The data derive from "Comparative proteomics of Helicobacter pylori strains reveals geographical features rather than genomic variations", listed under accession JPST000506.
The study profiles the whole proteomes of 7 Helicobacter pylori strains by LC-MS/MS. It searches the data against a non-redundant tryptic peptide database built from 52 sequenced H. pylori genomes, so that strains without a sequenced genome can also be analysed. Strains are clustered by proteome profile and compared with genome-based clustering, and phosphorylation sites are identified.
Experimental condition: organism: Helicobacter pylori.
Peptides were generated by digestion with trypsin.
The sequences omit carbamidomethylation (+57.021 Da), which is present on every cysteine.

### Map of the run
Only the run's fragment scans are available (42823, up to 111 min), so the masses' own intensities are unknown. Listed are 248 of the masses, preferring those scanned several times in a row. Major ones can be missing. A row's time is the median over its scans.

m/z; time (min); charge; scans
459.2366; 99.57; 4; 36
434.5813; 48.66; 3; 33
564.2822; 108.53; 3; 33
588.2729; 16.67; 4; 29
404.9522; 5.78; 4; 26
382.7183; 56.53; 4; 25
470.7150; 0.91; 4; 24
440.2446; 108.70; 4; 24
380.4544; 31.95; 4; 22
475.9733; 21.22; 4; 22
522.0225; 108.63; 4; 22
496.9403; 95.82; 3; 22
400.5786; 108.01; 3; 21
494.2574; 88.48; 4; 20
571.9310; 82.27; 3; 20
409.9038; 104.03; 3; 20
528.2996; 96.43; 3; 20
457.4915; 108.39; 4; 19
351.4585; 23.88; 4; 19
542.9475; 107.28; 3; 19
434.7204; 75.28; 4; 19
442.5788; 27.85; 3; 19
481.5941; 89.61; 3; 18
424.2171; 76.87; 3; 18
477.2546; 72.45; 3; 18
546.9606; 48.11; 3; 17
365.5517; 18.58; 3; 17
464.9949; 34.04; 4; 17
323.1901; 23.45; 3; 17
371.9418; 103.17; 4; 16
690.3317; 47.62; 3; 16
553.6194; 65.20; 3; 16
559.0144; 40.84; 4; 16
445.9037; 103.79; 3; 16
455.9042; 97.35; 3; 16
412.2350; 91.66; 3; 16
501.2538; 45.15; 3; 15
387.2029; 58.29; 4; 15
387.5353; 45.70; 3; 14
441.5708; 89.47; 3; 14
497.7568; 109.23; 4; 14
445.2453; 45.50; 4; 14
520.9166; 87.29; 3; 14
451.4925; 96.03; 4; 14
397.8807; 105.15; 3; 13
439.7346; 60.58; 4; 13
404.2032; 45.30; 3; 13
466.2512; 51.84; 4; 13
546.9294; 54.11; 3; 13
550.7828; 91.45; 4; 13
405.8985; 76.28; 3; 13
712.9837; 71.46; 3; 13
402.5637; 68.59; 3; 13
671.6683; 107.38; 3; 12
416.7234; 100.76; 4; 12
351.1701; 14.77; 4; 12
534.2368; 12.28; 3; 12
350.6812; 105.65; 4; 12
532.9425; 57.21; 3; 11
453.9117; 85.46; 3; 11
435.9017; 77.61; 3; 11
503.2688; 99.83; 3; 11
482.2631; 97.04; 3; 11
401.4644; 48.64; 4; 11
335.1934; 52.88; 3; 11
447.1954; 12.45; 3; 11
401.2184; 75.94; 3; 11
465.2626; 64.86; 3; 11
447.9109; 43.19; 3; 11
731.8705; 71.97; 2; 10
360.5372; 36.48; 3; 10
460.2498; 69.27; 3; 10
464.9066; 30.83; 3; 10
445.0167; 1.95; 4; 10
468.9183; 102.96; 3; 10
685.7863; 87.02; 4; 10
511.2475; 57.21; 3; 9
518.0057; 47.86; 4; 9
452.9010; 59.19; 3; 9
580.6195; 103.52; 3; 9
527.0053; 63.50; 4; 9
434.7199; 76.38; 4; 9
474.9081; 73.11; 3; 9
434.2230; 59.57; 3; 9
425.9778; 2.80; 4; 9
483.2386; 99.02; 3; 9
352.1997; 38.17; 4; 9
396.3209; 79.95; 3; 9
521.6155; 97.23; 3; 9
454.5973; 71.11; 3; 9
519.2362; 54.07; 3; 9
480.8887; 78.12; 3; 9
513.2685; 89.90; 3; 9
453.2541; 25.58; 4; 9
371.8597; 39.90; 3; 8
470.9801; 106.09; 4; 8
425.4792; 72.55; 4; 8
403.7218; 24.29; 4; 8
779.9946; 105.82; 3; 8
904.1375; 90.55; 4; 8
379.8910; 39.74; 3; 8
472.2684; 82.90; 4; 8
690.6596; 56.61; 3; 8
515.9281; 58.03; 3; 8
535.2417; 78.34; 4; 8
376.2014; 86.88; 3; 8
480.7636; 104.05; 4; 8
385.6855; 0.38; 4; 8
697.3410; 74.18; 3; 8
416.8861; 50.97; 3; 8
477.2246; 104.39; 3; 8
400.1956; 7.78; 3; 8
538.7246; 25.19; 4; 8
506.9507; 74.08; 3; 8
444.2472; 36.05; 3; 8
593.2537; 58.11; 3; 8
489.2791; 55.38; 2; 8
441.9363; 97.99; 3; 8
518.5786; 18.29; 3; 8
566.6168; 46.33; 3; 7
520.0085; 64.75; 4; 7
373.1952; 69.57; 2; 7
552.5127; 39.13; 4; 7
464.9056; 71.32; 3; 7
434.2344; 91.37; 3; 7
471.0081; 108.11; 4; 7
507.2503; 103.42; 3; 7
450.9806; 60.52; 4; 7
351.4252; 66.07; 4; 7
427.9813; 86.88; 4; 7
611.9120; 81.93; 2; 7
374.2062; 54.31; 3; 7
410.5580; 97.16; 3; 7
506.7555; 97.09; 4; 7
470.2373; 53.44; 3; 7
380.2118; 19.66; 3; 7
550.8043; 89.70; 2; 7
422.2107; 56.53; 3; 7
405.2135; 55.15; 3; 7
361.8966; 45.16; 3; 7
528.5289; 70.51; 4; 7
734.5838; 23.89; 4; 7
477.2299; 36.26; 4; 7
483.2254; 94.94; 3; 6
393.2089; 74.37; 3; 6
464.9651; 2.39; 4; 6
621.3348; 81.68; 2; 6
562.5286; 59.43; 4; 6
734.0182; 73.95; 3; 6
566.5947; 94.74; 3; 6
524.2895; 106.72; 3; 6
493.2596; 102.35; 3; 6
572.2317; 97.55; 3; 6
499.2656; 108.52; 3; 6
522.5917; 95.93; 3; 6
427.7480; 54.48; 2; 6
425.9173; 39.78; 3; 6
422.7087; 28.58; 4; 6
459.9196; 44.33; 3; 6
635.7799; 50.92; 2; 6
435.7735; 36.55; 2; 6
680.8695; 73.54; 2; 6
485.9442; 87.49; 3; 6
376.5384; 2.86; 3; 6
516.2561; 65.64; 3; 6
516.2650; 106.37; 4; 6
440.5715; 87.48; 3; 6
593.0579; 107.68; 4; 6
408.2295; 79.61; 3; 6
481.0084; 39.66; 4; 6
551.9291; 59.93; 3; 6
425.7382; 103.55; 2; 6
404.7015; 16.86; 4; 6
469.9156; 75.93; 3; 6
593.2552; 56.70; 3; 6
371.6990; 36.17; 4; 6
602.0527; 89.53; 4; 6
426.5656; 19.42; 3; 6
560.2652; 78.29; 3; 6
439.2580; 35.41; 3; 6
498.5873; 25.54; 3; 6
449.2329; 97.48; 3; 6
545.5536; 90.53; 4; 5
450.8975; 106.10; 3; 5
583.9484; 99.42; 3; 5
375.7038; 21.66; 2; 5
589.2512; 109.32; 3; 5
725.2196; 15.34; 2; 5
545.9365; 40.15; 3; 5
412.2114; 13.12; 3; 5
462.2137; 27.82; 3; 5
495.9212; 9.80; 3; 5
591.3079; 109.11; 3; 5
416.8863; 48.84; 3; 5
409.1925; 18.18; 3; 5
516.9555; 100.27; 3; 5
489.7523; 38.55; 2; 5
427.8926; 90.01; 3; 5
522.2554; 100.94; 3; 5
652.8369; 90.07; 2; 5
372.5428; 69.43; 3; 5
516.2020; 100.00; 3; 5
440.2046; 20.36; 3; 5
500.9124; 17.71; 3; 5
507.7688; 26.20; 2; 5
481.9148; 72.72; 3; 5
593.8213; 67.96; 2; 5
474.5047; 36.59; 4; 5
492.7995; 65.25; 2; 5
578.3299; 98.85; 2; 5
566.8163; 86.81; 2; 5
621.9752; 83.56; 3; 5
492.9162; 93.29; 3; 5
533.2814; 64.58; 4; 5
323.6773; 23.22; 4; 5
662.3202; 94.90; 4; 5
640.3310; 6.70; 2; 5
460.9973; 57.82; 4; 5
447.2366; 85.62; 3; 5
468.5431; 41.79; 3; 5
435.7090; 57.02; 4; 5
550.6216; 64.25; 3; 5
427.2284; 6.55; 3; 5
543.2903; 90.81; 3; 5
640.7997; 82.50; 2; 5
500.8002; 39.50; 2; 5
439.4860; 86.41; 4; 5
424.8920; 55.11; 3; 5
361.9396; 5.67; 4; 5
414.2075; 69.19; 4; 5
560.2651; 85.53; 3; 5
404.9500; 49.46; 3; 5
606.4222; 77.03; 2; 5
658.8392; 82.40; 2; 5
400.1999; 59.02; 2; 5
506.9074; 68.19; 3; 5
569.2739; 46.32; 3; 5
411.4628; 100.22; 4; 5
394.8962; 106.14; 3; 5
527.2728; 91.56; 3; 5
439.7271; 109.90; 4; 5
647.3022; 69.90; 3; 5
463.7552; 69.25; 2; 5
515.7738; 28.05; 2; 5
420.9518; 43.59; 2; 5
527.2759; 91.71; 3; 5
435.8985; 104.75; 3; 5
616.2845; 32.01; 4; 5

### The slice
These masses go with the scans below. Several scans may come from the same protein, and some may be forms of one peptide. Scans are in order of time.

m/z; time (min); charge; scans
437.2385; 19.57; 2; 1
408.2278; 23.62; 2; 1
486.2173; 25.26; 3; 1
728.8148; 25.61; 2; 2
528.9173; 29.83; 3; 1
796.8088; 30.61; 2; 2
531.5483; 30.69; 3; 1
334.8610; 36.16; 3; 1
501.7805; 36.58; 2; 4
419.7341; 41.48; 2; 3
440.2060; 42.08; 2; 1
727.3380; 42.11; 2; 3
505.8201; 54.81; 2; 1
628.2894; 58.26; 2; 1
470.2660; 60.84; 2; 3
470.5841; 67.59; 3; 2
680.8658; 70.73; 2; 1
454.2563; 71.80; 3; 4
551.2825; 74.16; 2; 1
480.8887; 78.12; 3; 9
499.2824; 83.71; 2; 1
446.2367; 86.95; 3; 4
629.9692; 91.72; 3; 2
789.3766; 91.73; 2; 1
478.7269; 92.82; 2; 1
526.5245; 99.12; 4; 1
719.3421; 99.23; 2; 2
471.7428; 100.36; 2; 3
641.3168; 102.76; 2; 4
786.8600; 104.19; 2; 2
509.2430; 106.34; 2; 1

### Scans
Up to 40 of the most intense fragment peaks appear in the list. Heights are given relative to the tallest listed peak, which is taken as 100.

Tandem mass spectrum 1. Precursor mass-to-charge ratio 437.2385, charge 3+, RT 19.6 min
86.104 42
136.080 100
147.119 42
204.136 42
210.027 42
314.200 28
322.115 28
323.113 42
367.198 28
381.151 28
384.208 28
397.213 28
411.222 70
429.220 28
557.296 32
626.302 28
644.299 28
Sequence: RNASQSISVYGK (highly likely)
Peak identities: 136.080 [b2^2], 204.136 [y2], 314.200 [a3], 644.299 [b6], 367.198 [y3], 429.220 [b4], 626.302 [b6-18]

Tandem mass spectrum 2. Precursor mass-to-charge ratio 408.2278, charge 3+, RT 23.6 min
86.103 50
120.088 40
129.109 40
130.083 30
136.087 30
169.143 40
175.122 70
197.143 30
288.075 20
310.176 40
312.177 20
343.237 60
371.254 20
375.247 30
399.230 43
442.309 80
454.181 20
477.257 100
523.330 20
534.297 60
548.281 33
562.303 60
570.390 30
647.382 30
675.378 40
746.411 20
Sequence: LREYLASGSAR (highly likely)
Peak identities: 534.297 [a4], 562.303 [b4], 399.230 [b3], 675.378 [b5], 548.281 [y6], 647.382 [a5], 746.411 [b6]

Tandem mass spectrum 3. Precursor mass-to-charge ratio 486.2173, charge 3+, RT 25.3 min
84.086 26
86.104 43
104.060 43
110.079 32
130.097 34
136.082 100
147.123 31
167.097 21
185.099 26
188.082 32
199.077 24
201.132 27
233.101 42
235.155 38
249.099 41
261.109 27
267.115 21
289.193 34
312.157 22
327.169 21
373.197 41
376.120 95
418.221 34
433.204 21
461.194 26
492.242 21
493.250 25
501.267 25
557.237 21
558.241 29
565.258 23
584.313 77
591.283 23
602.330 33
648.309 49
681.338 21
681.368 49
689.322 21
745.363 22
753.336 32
Sequence: MEDLNTSTM(ox)EAAK (highly likely)
Peak identities: 376.120 [b3], 648.309 [y6-18], 753.336 [y7], 501.267 [y5-64], 565.258 [y5]

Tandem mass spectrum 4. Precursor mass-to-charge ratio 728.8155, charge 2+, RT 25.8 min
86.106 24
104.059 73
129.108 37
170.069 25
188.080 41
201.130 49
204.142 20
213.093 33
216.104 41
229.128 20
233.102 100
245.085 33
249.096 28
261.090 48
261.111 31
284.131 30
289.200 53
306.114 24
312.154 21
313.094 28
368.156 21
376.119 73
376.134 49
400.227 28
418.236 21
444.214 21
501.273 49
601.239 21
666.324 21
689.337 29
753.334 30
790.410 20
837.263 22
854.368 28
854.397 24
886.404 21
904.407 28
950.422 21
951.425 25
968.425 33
Sequence: MEDLNTSTM(ox)EAAK (almost certain)
Peak identities: 376.119 [b3], 261.090 [b2], 968.425 [y9], 753.334 [y7], 951.425 [y9-17], 854.397 [y8], 418.236 [y4], 666.324 [y6], 950.422 [y9-18], 444.214 [internal DLNT]

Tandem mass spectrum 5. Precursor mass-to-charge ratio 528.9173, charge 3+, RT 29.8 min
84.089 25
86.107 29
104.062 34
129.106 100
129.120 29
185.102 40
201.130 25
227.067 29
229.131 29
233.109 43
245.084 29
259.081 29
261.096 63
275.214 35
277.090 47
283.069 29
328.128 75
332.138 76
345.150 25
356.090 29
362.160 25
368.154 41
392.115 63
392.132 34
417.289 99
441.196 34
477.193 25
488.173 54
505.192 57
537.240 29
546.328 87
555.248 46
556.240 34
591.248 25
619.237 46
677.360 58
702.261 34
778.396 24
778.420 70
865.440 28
Sequence: M(ox)EDLNTSTMEAAKK (almost certain)
Peak identities: 417.289 [y4], 546.328 [y5], 778.420 [y7], 392.115 [b3], 677.360 [y6], 505.192 [b4], 277.090 [b2], 619.237 [b5], 555.248 [b5-64], 275.214 [y2], 259.081 [b2-18], 865.440 [y8], 591.248 [a5]

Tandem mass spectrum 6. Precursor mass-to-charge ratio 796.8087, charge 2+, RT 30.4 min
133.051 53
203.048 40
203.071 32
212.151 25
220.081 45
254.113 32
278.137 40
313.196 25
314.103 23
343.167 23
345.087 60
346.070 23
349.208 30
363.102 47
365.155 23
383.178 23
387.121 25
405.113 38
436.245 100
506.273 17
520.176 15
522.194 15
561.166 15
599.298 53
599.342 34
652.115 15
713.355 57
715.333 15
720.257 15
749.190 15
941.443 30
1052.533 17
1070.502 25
Sequence: CSDCEDINYSTTK (almost certain)
Peak identities: 436.245 [y4], 345.087 [b3-18], 713.355 [y6], 599.298 [y5], 363.102 [b3], 349.208 [y3], 941.443 [y8], 1070.502 [y9], 749.190 [b6-18]

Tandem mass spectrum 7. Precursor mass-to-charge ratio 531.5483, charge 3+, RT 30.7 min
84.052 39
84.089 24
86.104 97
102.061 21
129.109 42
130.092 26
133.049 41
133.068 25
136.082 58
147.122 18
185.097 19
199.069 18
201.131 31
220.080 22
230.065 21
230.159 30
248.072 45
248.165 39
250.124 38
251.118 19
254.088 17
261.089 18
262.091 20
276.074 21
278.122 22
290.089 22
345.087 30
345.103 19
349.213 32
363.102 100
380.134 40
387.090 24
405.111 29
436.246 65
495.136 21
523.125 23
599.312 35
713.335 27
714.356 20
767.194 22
Same neutral mass as scan 6, in a different charge state and at about the same time. The peaks in common include that scan's b3, y3, y4 and y5.
Sequence: CSDCEDINYSTTK (almost certain)
Peak identities: 363.102 [b3], 436.246 [y4], 248.072 [b2], 248.165 [y2], 599.312 [y5], 349.213 [y3], 345.087 [b3-18], 405.111 [internal DCE], 523.125 [b4], 767.194 [b6], 220.080 [a2], 495.136 [a4], 230.065 [b2-18]

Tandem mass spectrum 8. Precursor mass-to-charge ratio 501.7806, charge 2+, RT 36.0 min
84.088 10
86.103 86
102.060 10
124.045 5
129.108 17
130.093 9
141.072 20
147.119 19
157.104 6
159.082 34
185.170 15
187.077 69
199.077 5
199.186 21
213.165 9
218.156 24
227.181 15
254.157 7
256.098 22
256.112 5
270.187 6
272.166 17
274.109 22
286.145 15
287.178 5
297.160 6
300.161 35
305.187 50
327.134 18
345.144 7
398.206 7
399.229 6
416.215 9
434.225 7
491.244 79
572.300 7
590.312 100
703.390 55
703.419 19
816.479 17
Sequence: GEILVGESAK (almost certain)
Peak identities: 590.312 [y6], 491.244 [y5], 703.390 [y7], 305.187 [y3], 300.161 [b3], 272.166 [a3], 816.479 [y8], 416.215 [y4-18], 572.300 [y6-18], 434.225 [y4]

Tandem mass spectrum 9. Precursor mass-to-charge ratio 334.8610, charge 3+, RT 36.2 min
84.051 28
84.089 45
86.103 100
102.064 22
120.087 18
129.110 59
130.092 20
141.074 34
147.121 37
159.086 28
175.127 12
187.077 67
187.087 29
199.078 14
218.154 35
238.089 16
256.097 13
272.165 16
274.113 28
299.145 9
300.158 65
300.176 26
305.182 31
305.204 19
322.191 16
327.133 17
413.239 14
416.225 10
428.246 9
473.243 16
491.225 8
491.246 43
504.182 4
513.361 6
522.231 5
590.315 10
Same neutral mass as scan 8, at another charge and at about the same time. Recurring here: that scan's b3, y3, y5 and y6.
Sequence: GEILVGESAK (highly likely)
Peak identities: 300.158 [b3], 491.246 [y5], 305.182 [y3], 413.239 [b4], 590.315 [y6]

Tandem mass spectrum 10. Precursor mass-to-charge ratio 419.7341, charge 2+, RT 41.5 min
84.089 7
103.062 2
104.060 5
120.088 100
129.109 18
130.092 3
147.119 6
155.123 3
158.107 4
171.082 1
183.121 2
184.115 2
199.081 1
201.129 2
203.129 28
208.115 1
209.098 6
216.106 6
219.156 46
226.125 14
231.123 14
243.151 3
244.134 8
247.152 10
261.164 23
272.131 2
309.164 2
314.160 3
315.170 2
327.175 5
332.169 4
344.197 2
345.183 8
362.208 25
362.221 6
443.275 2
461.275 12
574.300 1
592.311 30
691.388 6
Sequence: FVMVTNK (almost certain)
Peak identities: 592.311 [y5], 362.208 [y3], 461.275 [y4], 345.183 [y3-17], 691.388 [y6], 344.197 [y3-18], 574.300 [y5-18]

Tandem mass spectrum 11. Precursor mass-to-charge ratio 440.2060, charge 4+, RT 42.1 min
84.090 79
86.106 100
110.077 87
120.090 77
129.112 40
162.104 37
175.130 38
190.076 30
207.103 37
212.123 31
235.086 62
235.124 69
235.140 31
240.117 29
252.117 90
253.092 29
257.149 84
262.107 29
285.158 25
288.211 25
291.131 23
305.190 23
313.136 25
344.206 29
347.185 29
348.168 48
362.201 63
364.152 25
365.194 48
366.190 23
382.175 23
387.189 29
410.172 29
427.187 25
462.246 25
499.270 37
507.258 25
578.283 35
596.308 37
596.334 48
Sequence: unassigned

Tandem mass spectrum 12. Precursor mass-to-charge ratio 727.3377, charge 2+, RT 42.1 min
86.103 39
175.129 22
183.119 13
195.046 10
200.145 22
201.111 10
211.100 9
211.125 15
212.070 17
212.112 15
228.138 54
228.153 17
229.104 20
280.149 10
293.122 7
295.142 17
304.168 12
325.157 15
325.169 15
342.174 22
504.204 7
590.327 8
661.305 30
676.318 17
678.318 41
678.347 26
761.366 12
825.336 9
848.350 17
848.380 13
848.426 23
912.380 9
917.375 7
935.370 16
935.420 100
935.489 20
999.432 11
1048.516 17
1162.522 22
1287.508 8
Sequence: INNLSSM(ox)PNYER (highly likely)
Peak identities: 935.420 [y8-64], 228.138 [b2], 678.318 [y5], 661.305 [y5-17], 342.174 [b3], 325.157 [b3-17], 999.432 [y8], 912.380 [y7], 504.204 [internal PNYE]

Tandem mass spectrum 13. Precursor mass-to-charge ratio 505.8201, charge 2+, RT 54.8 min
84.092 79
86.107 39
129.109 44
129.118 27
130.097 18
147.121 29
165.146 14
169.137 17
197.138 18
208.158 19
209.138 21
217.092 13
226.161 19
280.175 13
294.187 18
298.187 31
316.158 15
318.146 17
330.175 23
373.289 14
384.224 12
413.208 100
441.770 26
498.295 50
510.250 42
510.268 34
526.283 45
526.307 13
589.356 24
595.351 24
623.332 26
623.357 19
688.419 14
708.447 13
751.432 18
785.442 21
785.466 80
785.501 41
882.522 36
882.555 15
Sequence: KPPVTDLIK (almost certain)
Peak identities: 785.466 [y7], 882.522 [y8], 441.770 [y8^2], 589.356 [y5], 751.432 [b7], 688.419 [y6]

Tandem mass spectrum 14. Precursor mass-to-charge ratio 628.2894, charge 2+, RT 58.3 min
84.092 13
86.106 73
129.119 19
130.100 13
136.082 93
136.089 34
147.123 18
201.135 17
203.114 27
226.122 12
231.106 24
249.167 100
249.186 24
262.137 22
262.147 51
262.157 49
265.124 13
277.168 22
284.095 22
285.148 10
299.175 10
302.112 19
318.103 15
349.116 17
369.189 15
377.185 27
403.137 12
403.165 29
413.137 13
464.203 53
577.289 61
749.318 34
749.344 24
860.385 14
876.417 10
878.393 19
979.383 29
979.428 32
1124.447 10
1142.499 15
Sequence: LYTEGDLSDDK (almost certain)
Peak identities: 577.289 [y5], 464.203 [y4], 979.428 [y9], 749.344 [y7], 262.137 [y2], 878.393 [y8], 1142.499 [y10], 860.385 [y8-18]

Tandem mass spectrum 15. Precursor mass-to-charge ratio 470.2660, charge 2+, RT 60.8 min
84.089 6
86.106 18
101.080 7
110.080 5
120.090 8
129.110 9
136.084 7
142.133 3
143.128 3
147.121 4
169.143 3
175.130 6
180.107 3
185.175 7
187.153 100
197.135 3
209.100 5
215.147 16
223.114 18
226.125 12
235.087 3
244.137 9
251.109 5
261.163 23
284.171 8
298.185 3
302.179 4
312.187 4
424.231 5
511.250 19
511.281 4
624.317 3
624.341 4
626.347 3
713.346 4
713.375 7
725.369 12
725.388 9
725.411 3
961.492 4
Sequence: TLTISYNK (highly likely)
Peak identities: 511.250 [y4], 725.388 [y6], 624.341 [y5]

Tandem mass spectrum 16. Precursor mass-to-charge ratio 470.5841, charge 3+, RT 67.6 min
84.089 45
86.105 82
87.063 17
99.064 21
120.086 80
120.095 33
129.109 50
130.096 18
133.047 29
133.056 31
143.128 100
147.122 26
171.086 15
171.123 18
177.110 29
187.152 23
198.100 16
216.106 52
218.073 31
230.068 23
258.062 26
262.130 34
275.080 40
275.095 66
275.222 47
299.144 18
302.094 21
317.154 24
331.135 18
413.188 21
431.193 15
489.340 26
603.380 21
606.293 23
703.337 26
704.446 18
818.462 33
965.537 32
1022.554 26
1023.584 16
Sequence: GLCGGFNTNTIKK (highly likely)
Peak identities: 818.462 [y7], 965.537 [y8], 489.340 [y4], 1022.554 [y9], 603.380 [y5]

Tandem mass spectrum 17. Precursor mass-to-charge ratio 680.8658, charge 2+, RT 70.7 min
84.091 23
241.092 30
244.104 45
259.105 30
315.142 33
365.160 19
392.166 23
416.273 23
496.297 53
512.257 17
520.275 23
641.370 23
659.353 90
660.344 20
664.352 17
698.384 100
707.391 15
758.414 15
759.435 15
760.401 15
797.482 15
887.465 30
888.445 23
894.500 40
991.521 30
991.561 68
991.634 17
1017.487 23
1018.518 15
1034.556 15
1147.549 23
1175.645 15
Sequence: ANPSPPVGPALGQR (highly likely)
Peak identities: 698.384 [y7], 991.561 [y10], 496.297 [y10^2], 894.500 [y9], 641.370 [y6], 888.445 [b10], 1175.645 [y12]

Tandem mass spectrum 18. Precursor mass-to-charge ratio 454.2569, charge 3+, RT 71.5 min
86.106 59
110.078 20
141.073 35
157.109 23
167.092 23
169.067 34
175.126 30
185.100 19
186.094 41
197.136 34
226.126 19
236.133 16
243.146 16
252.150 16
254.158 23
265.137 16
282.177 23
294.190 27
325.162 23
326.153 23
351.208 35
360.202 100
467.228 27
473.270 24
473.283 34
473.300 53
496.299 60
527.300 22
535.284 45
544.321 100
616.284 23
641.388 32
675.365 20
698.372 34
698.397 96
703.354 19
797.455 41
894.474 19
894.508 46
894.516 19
Sequence: ANPSPPVGPALGQR (highly likely)
Peak identities: 544.321 [y5], 360.202 [y3], 698.397 [y7], 535.284 [internal PSPPVG], 797.455 [y8], 473.283 [y4], 467.228 [b5], 157.109 [y1-18], 527.300 [y5-17], 703.354 [b8-17], 894.516 [y9]

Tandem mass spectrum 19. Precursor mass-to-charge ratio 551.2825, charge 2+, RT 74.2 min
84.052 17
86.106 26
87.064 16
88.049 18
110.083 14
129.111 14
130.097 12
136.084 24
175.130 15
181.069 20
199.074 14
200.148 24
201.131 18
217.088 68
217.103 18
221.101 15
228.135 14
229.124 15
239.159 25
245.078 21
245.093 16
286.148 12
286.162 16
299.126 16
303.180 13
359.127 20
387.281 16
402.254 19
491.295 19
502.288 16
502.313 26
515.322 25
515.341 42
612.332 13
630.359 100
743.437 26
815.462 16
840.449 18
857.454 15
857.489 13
Sequence: DENIDIVRQ (almost certain)
Peak identities: 630.359 [y5], 743.437 [y6], 515.322 [y4], 245.078 [b2], 359.127 [b3], 402.254 [y3], 840.449 [y7-17], 857.489 [y7], 303.180 [y2], 286.148 [y2-17]

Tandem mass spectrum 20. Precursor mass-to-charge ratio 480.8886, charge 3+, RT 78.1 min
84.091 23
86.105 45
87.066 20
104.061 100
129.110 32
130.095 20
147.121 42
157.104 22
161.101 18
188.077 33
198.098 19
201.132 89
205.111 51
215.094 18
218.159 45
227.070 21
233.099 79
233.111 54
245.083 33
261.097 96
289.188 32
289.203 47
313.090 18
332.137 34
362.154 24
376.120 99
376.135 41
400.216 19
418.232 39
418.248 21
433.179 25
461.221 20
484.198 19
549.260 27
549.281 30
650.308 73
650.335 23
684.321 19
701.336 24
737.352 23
Compared with scan 4, this peptide measures about 15.97 Da lighter. Recurring here: scan 4's b3 and y4. Shifted by that mass: scan 4's y7 to 737.352.
Sequence: MEDLNTSTMEAAK (almost certain)
Peak identities: 376.120 [b3], 233.099 [a2], 650.308 [y6], 418.232 [y4], 289.188 [y3], 549.260 [y5], 433.179 [internal TMEA], 737.352 [y7], 400.216 [y4-18]

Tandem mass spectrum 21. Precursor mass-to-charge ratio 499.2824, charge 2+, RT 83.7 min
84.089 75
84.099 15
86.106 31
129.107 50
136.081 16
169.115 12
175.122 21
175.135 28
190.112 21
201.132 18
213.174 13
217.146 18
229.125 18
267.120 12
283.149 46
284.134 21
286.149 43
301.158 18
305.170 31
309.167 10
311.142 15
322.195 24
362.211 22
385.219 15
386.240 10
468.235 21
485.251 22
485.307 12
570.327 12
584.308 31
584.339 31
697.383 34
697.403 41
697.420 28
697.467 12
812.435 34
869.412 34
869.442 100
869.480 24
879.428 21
Sequence: KGDLVYFR (almost certain)
Peak identities: 869.442 [y7], 697.403 [y5], 812.435 [y6], 584.308 [y4], 485.251 [y3]

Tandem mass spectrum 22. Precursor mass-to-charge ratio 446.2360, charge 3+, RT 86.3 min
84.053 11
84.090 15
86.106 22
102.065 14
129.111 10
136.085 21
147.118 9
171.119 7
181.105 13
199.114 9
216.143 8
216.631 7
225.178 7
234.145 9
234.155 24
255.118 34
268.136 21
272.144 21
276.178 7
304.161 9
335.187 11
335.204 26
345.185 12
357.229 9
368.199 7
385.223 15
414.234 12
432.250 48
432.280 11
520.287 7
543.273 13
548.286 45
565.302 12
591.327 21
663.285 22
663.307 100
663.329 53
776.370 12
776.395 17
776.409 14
Sequence: DRLYDLEPTSK (almost certain)
Peak identities: 663.307 [b5], 432.250 [y4], 548.286 [b4], 272.144 [y5-18^2], 776.395 [b6], 385.223 [b3], 543.273 [y5-18], 414.234 [y4-18], 335.187 [y3], 234.145 [y2], 357.229 [a3], 520.287 [a4], 368.199 [b3-17]

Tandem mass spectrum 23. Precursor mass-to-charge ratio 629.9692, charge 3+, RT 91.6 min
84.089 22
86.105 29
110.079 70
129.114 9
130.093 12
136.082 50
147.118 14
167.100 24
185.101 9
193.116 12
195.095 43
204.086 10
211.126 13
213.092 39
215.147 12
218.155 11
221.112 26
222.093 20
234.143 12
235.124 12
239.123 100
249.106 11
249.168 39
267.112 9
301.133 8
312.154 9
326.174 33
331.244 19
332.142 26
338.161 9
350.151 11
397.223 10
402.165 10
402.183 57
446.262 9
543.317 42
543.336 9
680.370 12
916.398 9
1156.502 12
Sequence: THYIDTANYEHPDLAK (highly likely)
Peak identities: 402.183 [b3], 543.317 [y5], 680.370 [y6], 446.262 [y4], 916.398 [b8]

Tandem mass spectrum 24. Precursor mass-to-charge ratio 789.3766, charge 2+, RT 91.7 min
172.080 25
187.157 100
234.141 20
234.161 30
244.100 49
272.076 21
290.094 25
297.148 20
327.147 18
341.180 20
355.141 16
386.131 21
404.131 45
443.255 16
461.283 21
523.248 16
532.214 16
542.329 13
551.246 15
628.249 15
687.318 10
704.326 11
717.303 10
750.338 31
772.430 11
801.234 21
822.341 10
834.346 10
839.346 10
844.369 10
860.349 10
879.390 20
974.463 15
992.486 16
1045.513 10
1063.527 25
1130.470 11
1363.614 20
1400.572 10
Sequence: TIGNEALECENISK (highly likely)
Peak identities: 750.338 [y6], 1063.527 [y9], 234.141 [y2], 879.390 [y7], 1363.614 [y12], 443.255 [y4-18], 523.248 [y9-18^2], 992.486 [y8], 974.463 [y8-18], 1045.513 [y9-18]

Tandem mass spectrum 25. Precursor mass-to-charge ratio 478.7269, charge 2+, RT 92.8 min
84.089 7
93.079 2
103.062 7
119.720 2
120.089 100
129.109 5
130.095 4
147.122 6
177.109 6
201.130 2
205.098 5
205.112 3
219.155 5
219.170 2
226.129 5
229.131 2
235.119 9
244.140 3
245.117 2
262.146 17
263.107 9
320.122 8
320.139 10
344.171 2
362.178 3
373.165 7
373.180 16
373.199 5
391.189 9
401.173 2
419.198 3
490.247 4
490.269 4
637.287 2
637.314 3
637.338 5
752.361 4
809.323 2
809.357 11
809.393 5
Sequence: FGDFVEDK (almost certain)
Peak identities: 809.357 [y7], 391.189 [y3], 320.122 [b3], 373.165 [y3-18], 205.098 [b2], 752.361 [y6], 490.247 [y4], 637.314 [y5], 245.117 [y2-17]

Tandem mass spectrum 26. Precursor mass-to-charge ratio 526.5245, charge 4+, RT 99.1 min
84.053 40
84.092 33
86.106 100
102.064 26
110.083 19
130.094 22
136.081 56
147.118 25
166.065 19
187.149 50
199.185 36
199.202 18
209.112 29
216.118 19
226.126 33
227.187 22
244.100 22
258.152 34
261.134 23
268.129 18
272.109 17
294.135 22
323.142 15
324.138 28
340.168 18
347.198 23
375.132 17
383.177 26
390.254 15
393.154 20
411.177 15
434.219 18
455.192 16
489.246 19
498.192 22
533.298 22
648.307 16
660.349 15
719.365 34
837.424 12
Sequence: IIYPQNETISSHADVSAEK at M+1 (about even) or IIYPQNETISSHADASVEK at M+1 (less likely)
More than one peptide fits the precursor and some of the fragments.
Peak identities under the best match: 199.185 [a2], 719.365 [y7], 258.152 [y2-18], 347.198 [y3], 533.298 [y5], 434.219 [y4], 648.307 [y6]

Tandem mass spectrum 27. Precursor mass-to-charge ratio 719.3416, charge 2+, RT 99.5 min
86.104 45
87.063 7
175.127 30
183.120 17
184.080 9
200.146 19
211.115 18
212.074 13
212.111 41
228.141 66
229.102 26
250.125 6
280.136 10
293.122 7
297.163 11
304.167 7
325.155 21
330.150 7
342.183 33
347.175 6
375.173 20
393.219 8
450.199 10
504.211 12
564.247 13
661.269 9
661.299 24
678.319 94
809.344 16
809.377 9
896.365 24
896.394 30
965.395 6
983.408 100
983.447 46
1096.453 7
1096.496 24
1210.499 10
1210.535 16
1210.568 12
Against scan 12, this peptide measures about 15.99 Da lighter. Recurring here: scan 12's b3 and y5. Shifted by that mass: scan 12's y7 to 896.394.
Sequence: INNLSSMPNYER (almost certain)
Peak identities: 983.408 [y8], 678.319 [y5], 342.183 [b3], 896.394 [y7], 229.102 [internal MP], 661.299 [y5-17], 1096.496 [y9], 325.155 [b3-17], 564.247 [y4-17], 1210.568 [y10], 504.211 [internal PNYE], 450.199 [y3-17], 809.377 [y6], 304.167 [y2]

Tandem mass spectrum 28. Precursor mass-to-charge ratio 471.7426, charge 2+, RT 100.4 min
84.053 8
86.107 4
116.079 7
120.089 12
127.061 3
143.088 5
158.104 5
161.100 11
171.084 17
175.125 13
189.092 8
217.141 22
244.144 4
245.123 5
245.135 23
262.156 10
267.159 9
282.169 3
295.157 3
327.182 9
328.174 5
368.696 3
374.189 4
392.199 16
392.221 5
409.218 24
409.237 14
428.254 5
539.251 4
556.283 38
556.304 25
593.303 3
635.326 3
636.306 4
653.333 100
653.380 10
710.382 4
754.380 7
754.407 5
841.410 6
Sequence: TSTPFFSR (almost certain)
Peak identities: 653.333 [y5], 556.283 [y4], 409.218 [y3], 754.380 [y6], 841.410 [y7], 245.123 [y2-17], 539.251 [y4-17], 636.306 [y5-17], 635.326 [y5-18]

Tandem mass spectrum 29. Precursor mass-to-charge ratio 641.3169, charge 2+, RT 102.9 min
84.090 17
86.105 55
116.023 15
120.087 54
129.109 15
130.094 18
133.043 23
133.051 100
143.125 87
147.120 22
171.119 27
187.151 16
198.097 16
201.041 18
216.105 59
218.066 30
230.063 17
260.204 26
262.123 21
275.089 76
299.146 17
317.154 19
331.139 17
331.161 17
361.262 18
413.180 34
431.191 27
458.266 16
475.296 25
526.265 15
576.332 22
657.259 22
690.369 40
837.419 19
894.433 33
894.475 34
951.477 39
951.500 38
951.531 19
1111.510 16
Sequence: GLCGGFNTNTIK (almost certain)
Peak identities: 690.369 [y6], 951.500 [y9], 894.475 [y8], 475.296 [y4], 133.043 [C(cam) immonium], 576.332 [y5], 331.139 [b3], 1111.510 [y10], 458.266 [y4-17]

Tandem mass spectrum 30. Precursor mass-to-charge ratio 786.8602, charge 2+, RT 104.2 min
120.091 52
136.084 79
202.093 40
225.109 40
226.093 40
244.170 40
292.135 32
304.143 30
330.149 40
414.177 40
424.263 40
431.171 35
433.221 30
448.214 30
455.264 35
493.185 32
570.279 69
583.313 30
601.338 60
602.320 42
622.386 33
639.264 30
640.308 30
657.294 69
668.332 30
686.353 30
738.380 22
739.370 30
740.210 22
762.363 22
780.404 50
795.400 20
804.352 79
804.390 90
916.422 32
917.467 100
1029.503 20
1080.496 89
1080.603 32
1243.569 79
Sequence: SNQYYLFSHSNGR (almost certain)
Peak identities: 917.467 [y8], 804.390 [y7], 1243.569 [y10], 657.294 [y6], 570.279 [y5], 330.149 [b3], 916.422 [b7], 433.221 [y4]

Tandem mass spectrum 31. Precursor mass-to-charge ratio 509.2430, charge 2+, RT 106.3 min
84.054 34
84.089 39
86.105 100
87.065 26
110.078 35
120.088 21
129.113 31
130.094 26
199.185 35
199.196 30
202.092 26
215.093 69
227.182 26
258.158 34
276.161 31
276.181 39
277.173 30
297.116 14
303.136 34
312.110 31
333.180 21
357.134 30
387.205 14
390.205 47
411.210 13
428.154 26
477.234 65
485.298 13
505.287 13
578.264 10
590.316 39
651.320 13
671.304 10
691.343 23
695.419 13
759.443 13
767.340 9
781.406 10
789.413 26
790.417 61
Sequence: CVN(-nh3)ALSGGEK (about even)
Peak identities: 477.234 [y5], 390.205 [y4], 590.316 [y6], 276.161 [y2], 428.154 [b4], 333.180 [y3]

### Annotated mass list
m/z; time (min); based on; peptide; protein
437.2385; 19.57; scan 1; RNASQSISVYGK; Glycolate oxidase subunit GlcD (A0A4Y4XIH6)
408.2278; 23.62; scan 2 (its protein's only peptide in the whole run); LREYLASGSAR; lpxB (rests on one peptide)
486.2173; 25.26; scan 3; MEDLNTSTM(ox)EAAK; rplK
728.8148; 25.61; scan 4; MEDLNTSTM(ox)EAAK; rplK
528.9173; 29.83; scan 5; M(ox)EDLNTSTMEAAKK; rplK
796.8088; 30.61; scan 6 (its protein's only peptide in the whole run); CSDCEDINYSTTK; rpmG (rests on one peptide)
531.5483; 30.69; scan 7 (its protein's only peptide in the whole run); CSDCEDINYSTTK; rpmG (rests on one peptide)
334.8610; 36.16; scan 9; GEILVGESAK; dnaK
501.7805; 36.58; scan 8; GEILVGESAK; dnaK
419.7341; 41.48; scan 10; FVMVTNK; rdxA
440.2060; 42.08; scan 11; no label; -
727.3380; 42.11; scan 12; INNLSSM(ox)PNYER; atpG
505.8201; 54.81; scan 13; KPPVTDLIK; rplK
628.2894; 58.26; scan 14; LYTEGDLSDDK; Probable ATP-binding protein YbiT (A0AB36KGP9)
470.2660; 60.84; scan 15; TLTISYNK; atpG
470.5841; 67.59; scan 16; GLCGGFNTNTIKK; atpG
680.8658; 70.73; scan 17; ANPSPPVGPALGQR; rplK
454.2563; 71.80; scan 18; ANPSPPVGPALGQR; rplK
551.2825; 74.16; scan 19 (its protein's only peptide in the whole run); DENIDIVRQ; lolA (rests on one peptide)
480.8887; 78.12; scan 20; MEDLNTSTMEAAK; rplK
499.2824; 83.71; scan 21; KGDLVYFR; pgbA
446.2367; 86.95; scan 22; DRLYDLEPTSK; rpoD
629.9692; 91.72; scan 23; THYIDTANYEHPDLAK; Saccharopine dehydrogenase family protein (A0ABD7CEK2)
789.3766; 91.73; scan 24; TIGNEALECENISK; Probable ATP-binding protein YbiT (A0AB36KGP9)
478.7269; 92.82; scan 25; FGDFVEDK; rpoD
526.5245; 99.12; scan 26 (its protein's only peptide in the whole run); IIYPQNETISSHADVSAEK at M+1 (uncertain); a variant or close relative of Nucleoside permease (A0AAE7P5R4), if the peptide is right (rests on one peptide)
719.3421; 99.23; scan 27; INNLSSMPNYER; atpG
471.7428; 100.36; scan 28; TSTPFFSR; pgbA
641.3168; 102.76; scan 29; GLCGGFNTNTIK; atpG
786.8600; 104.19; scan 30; SNQYYLFSHSNGR; Metalloendopeptidase like protein (A0A377IRH3)
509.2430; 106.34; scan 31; CVN(-nh3)ALSGGEK (only a guess); Probable ATP-binding protein YbiT (A0AB36KGP9), if the peptide is right

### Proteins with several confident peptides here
- Scans 3, 4, 5, 13, 17, 18 and 20: 4 peptides of Large ribosomal subunit protein uL11 (rplK, P66052). These scans cover residues 18-31, 72-80 and 113-126 of its 141 residues.
- Scans 12, 15, 16, 27 and 29: 4 peptides of ATP synthase gamma chain (atpG, P56082). These scans cover residues 94-106, 145-156 and 273-280 of its 301 residues.
- Scans 14 and 24: 2 peptides of Probable ATP-binding protein YbiT (B0X41_02660, A0AB36KGP9). These scans cover residues 102-112 and 316-329 of its 533 residues. Scan 31 may belong here too.
- Scans 21 and 28: 2 peptides of Plasminogen-binding protein PgbA (pgbA, Q9ZLW8). These scans cover residues 102-109 and 201-208 of its 450 residues.
- Scans 22 and 25: 2 peptides of RNA polymerase sigma factor RpoD (rpoD, P55993). These scans cover residues 312-322 and 576-583 of its 671 residues.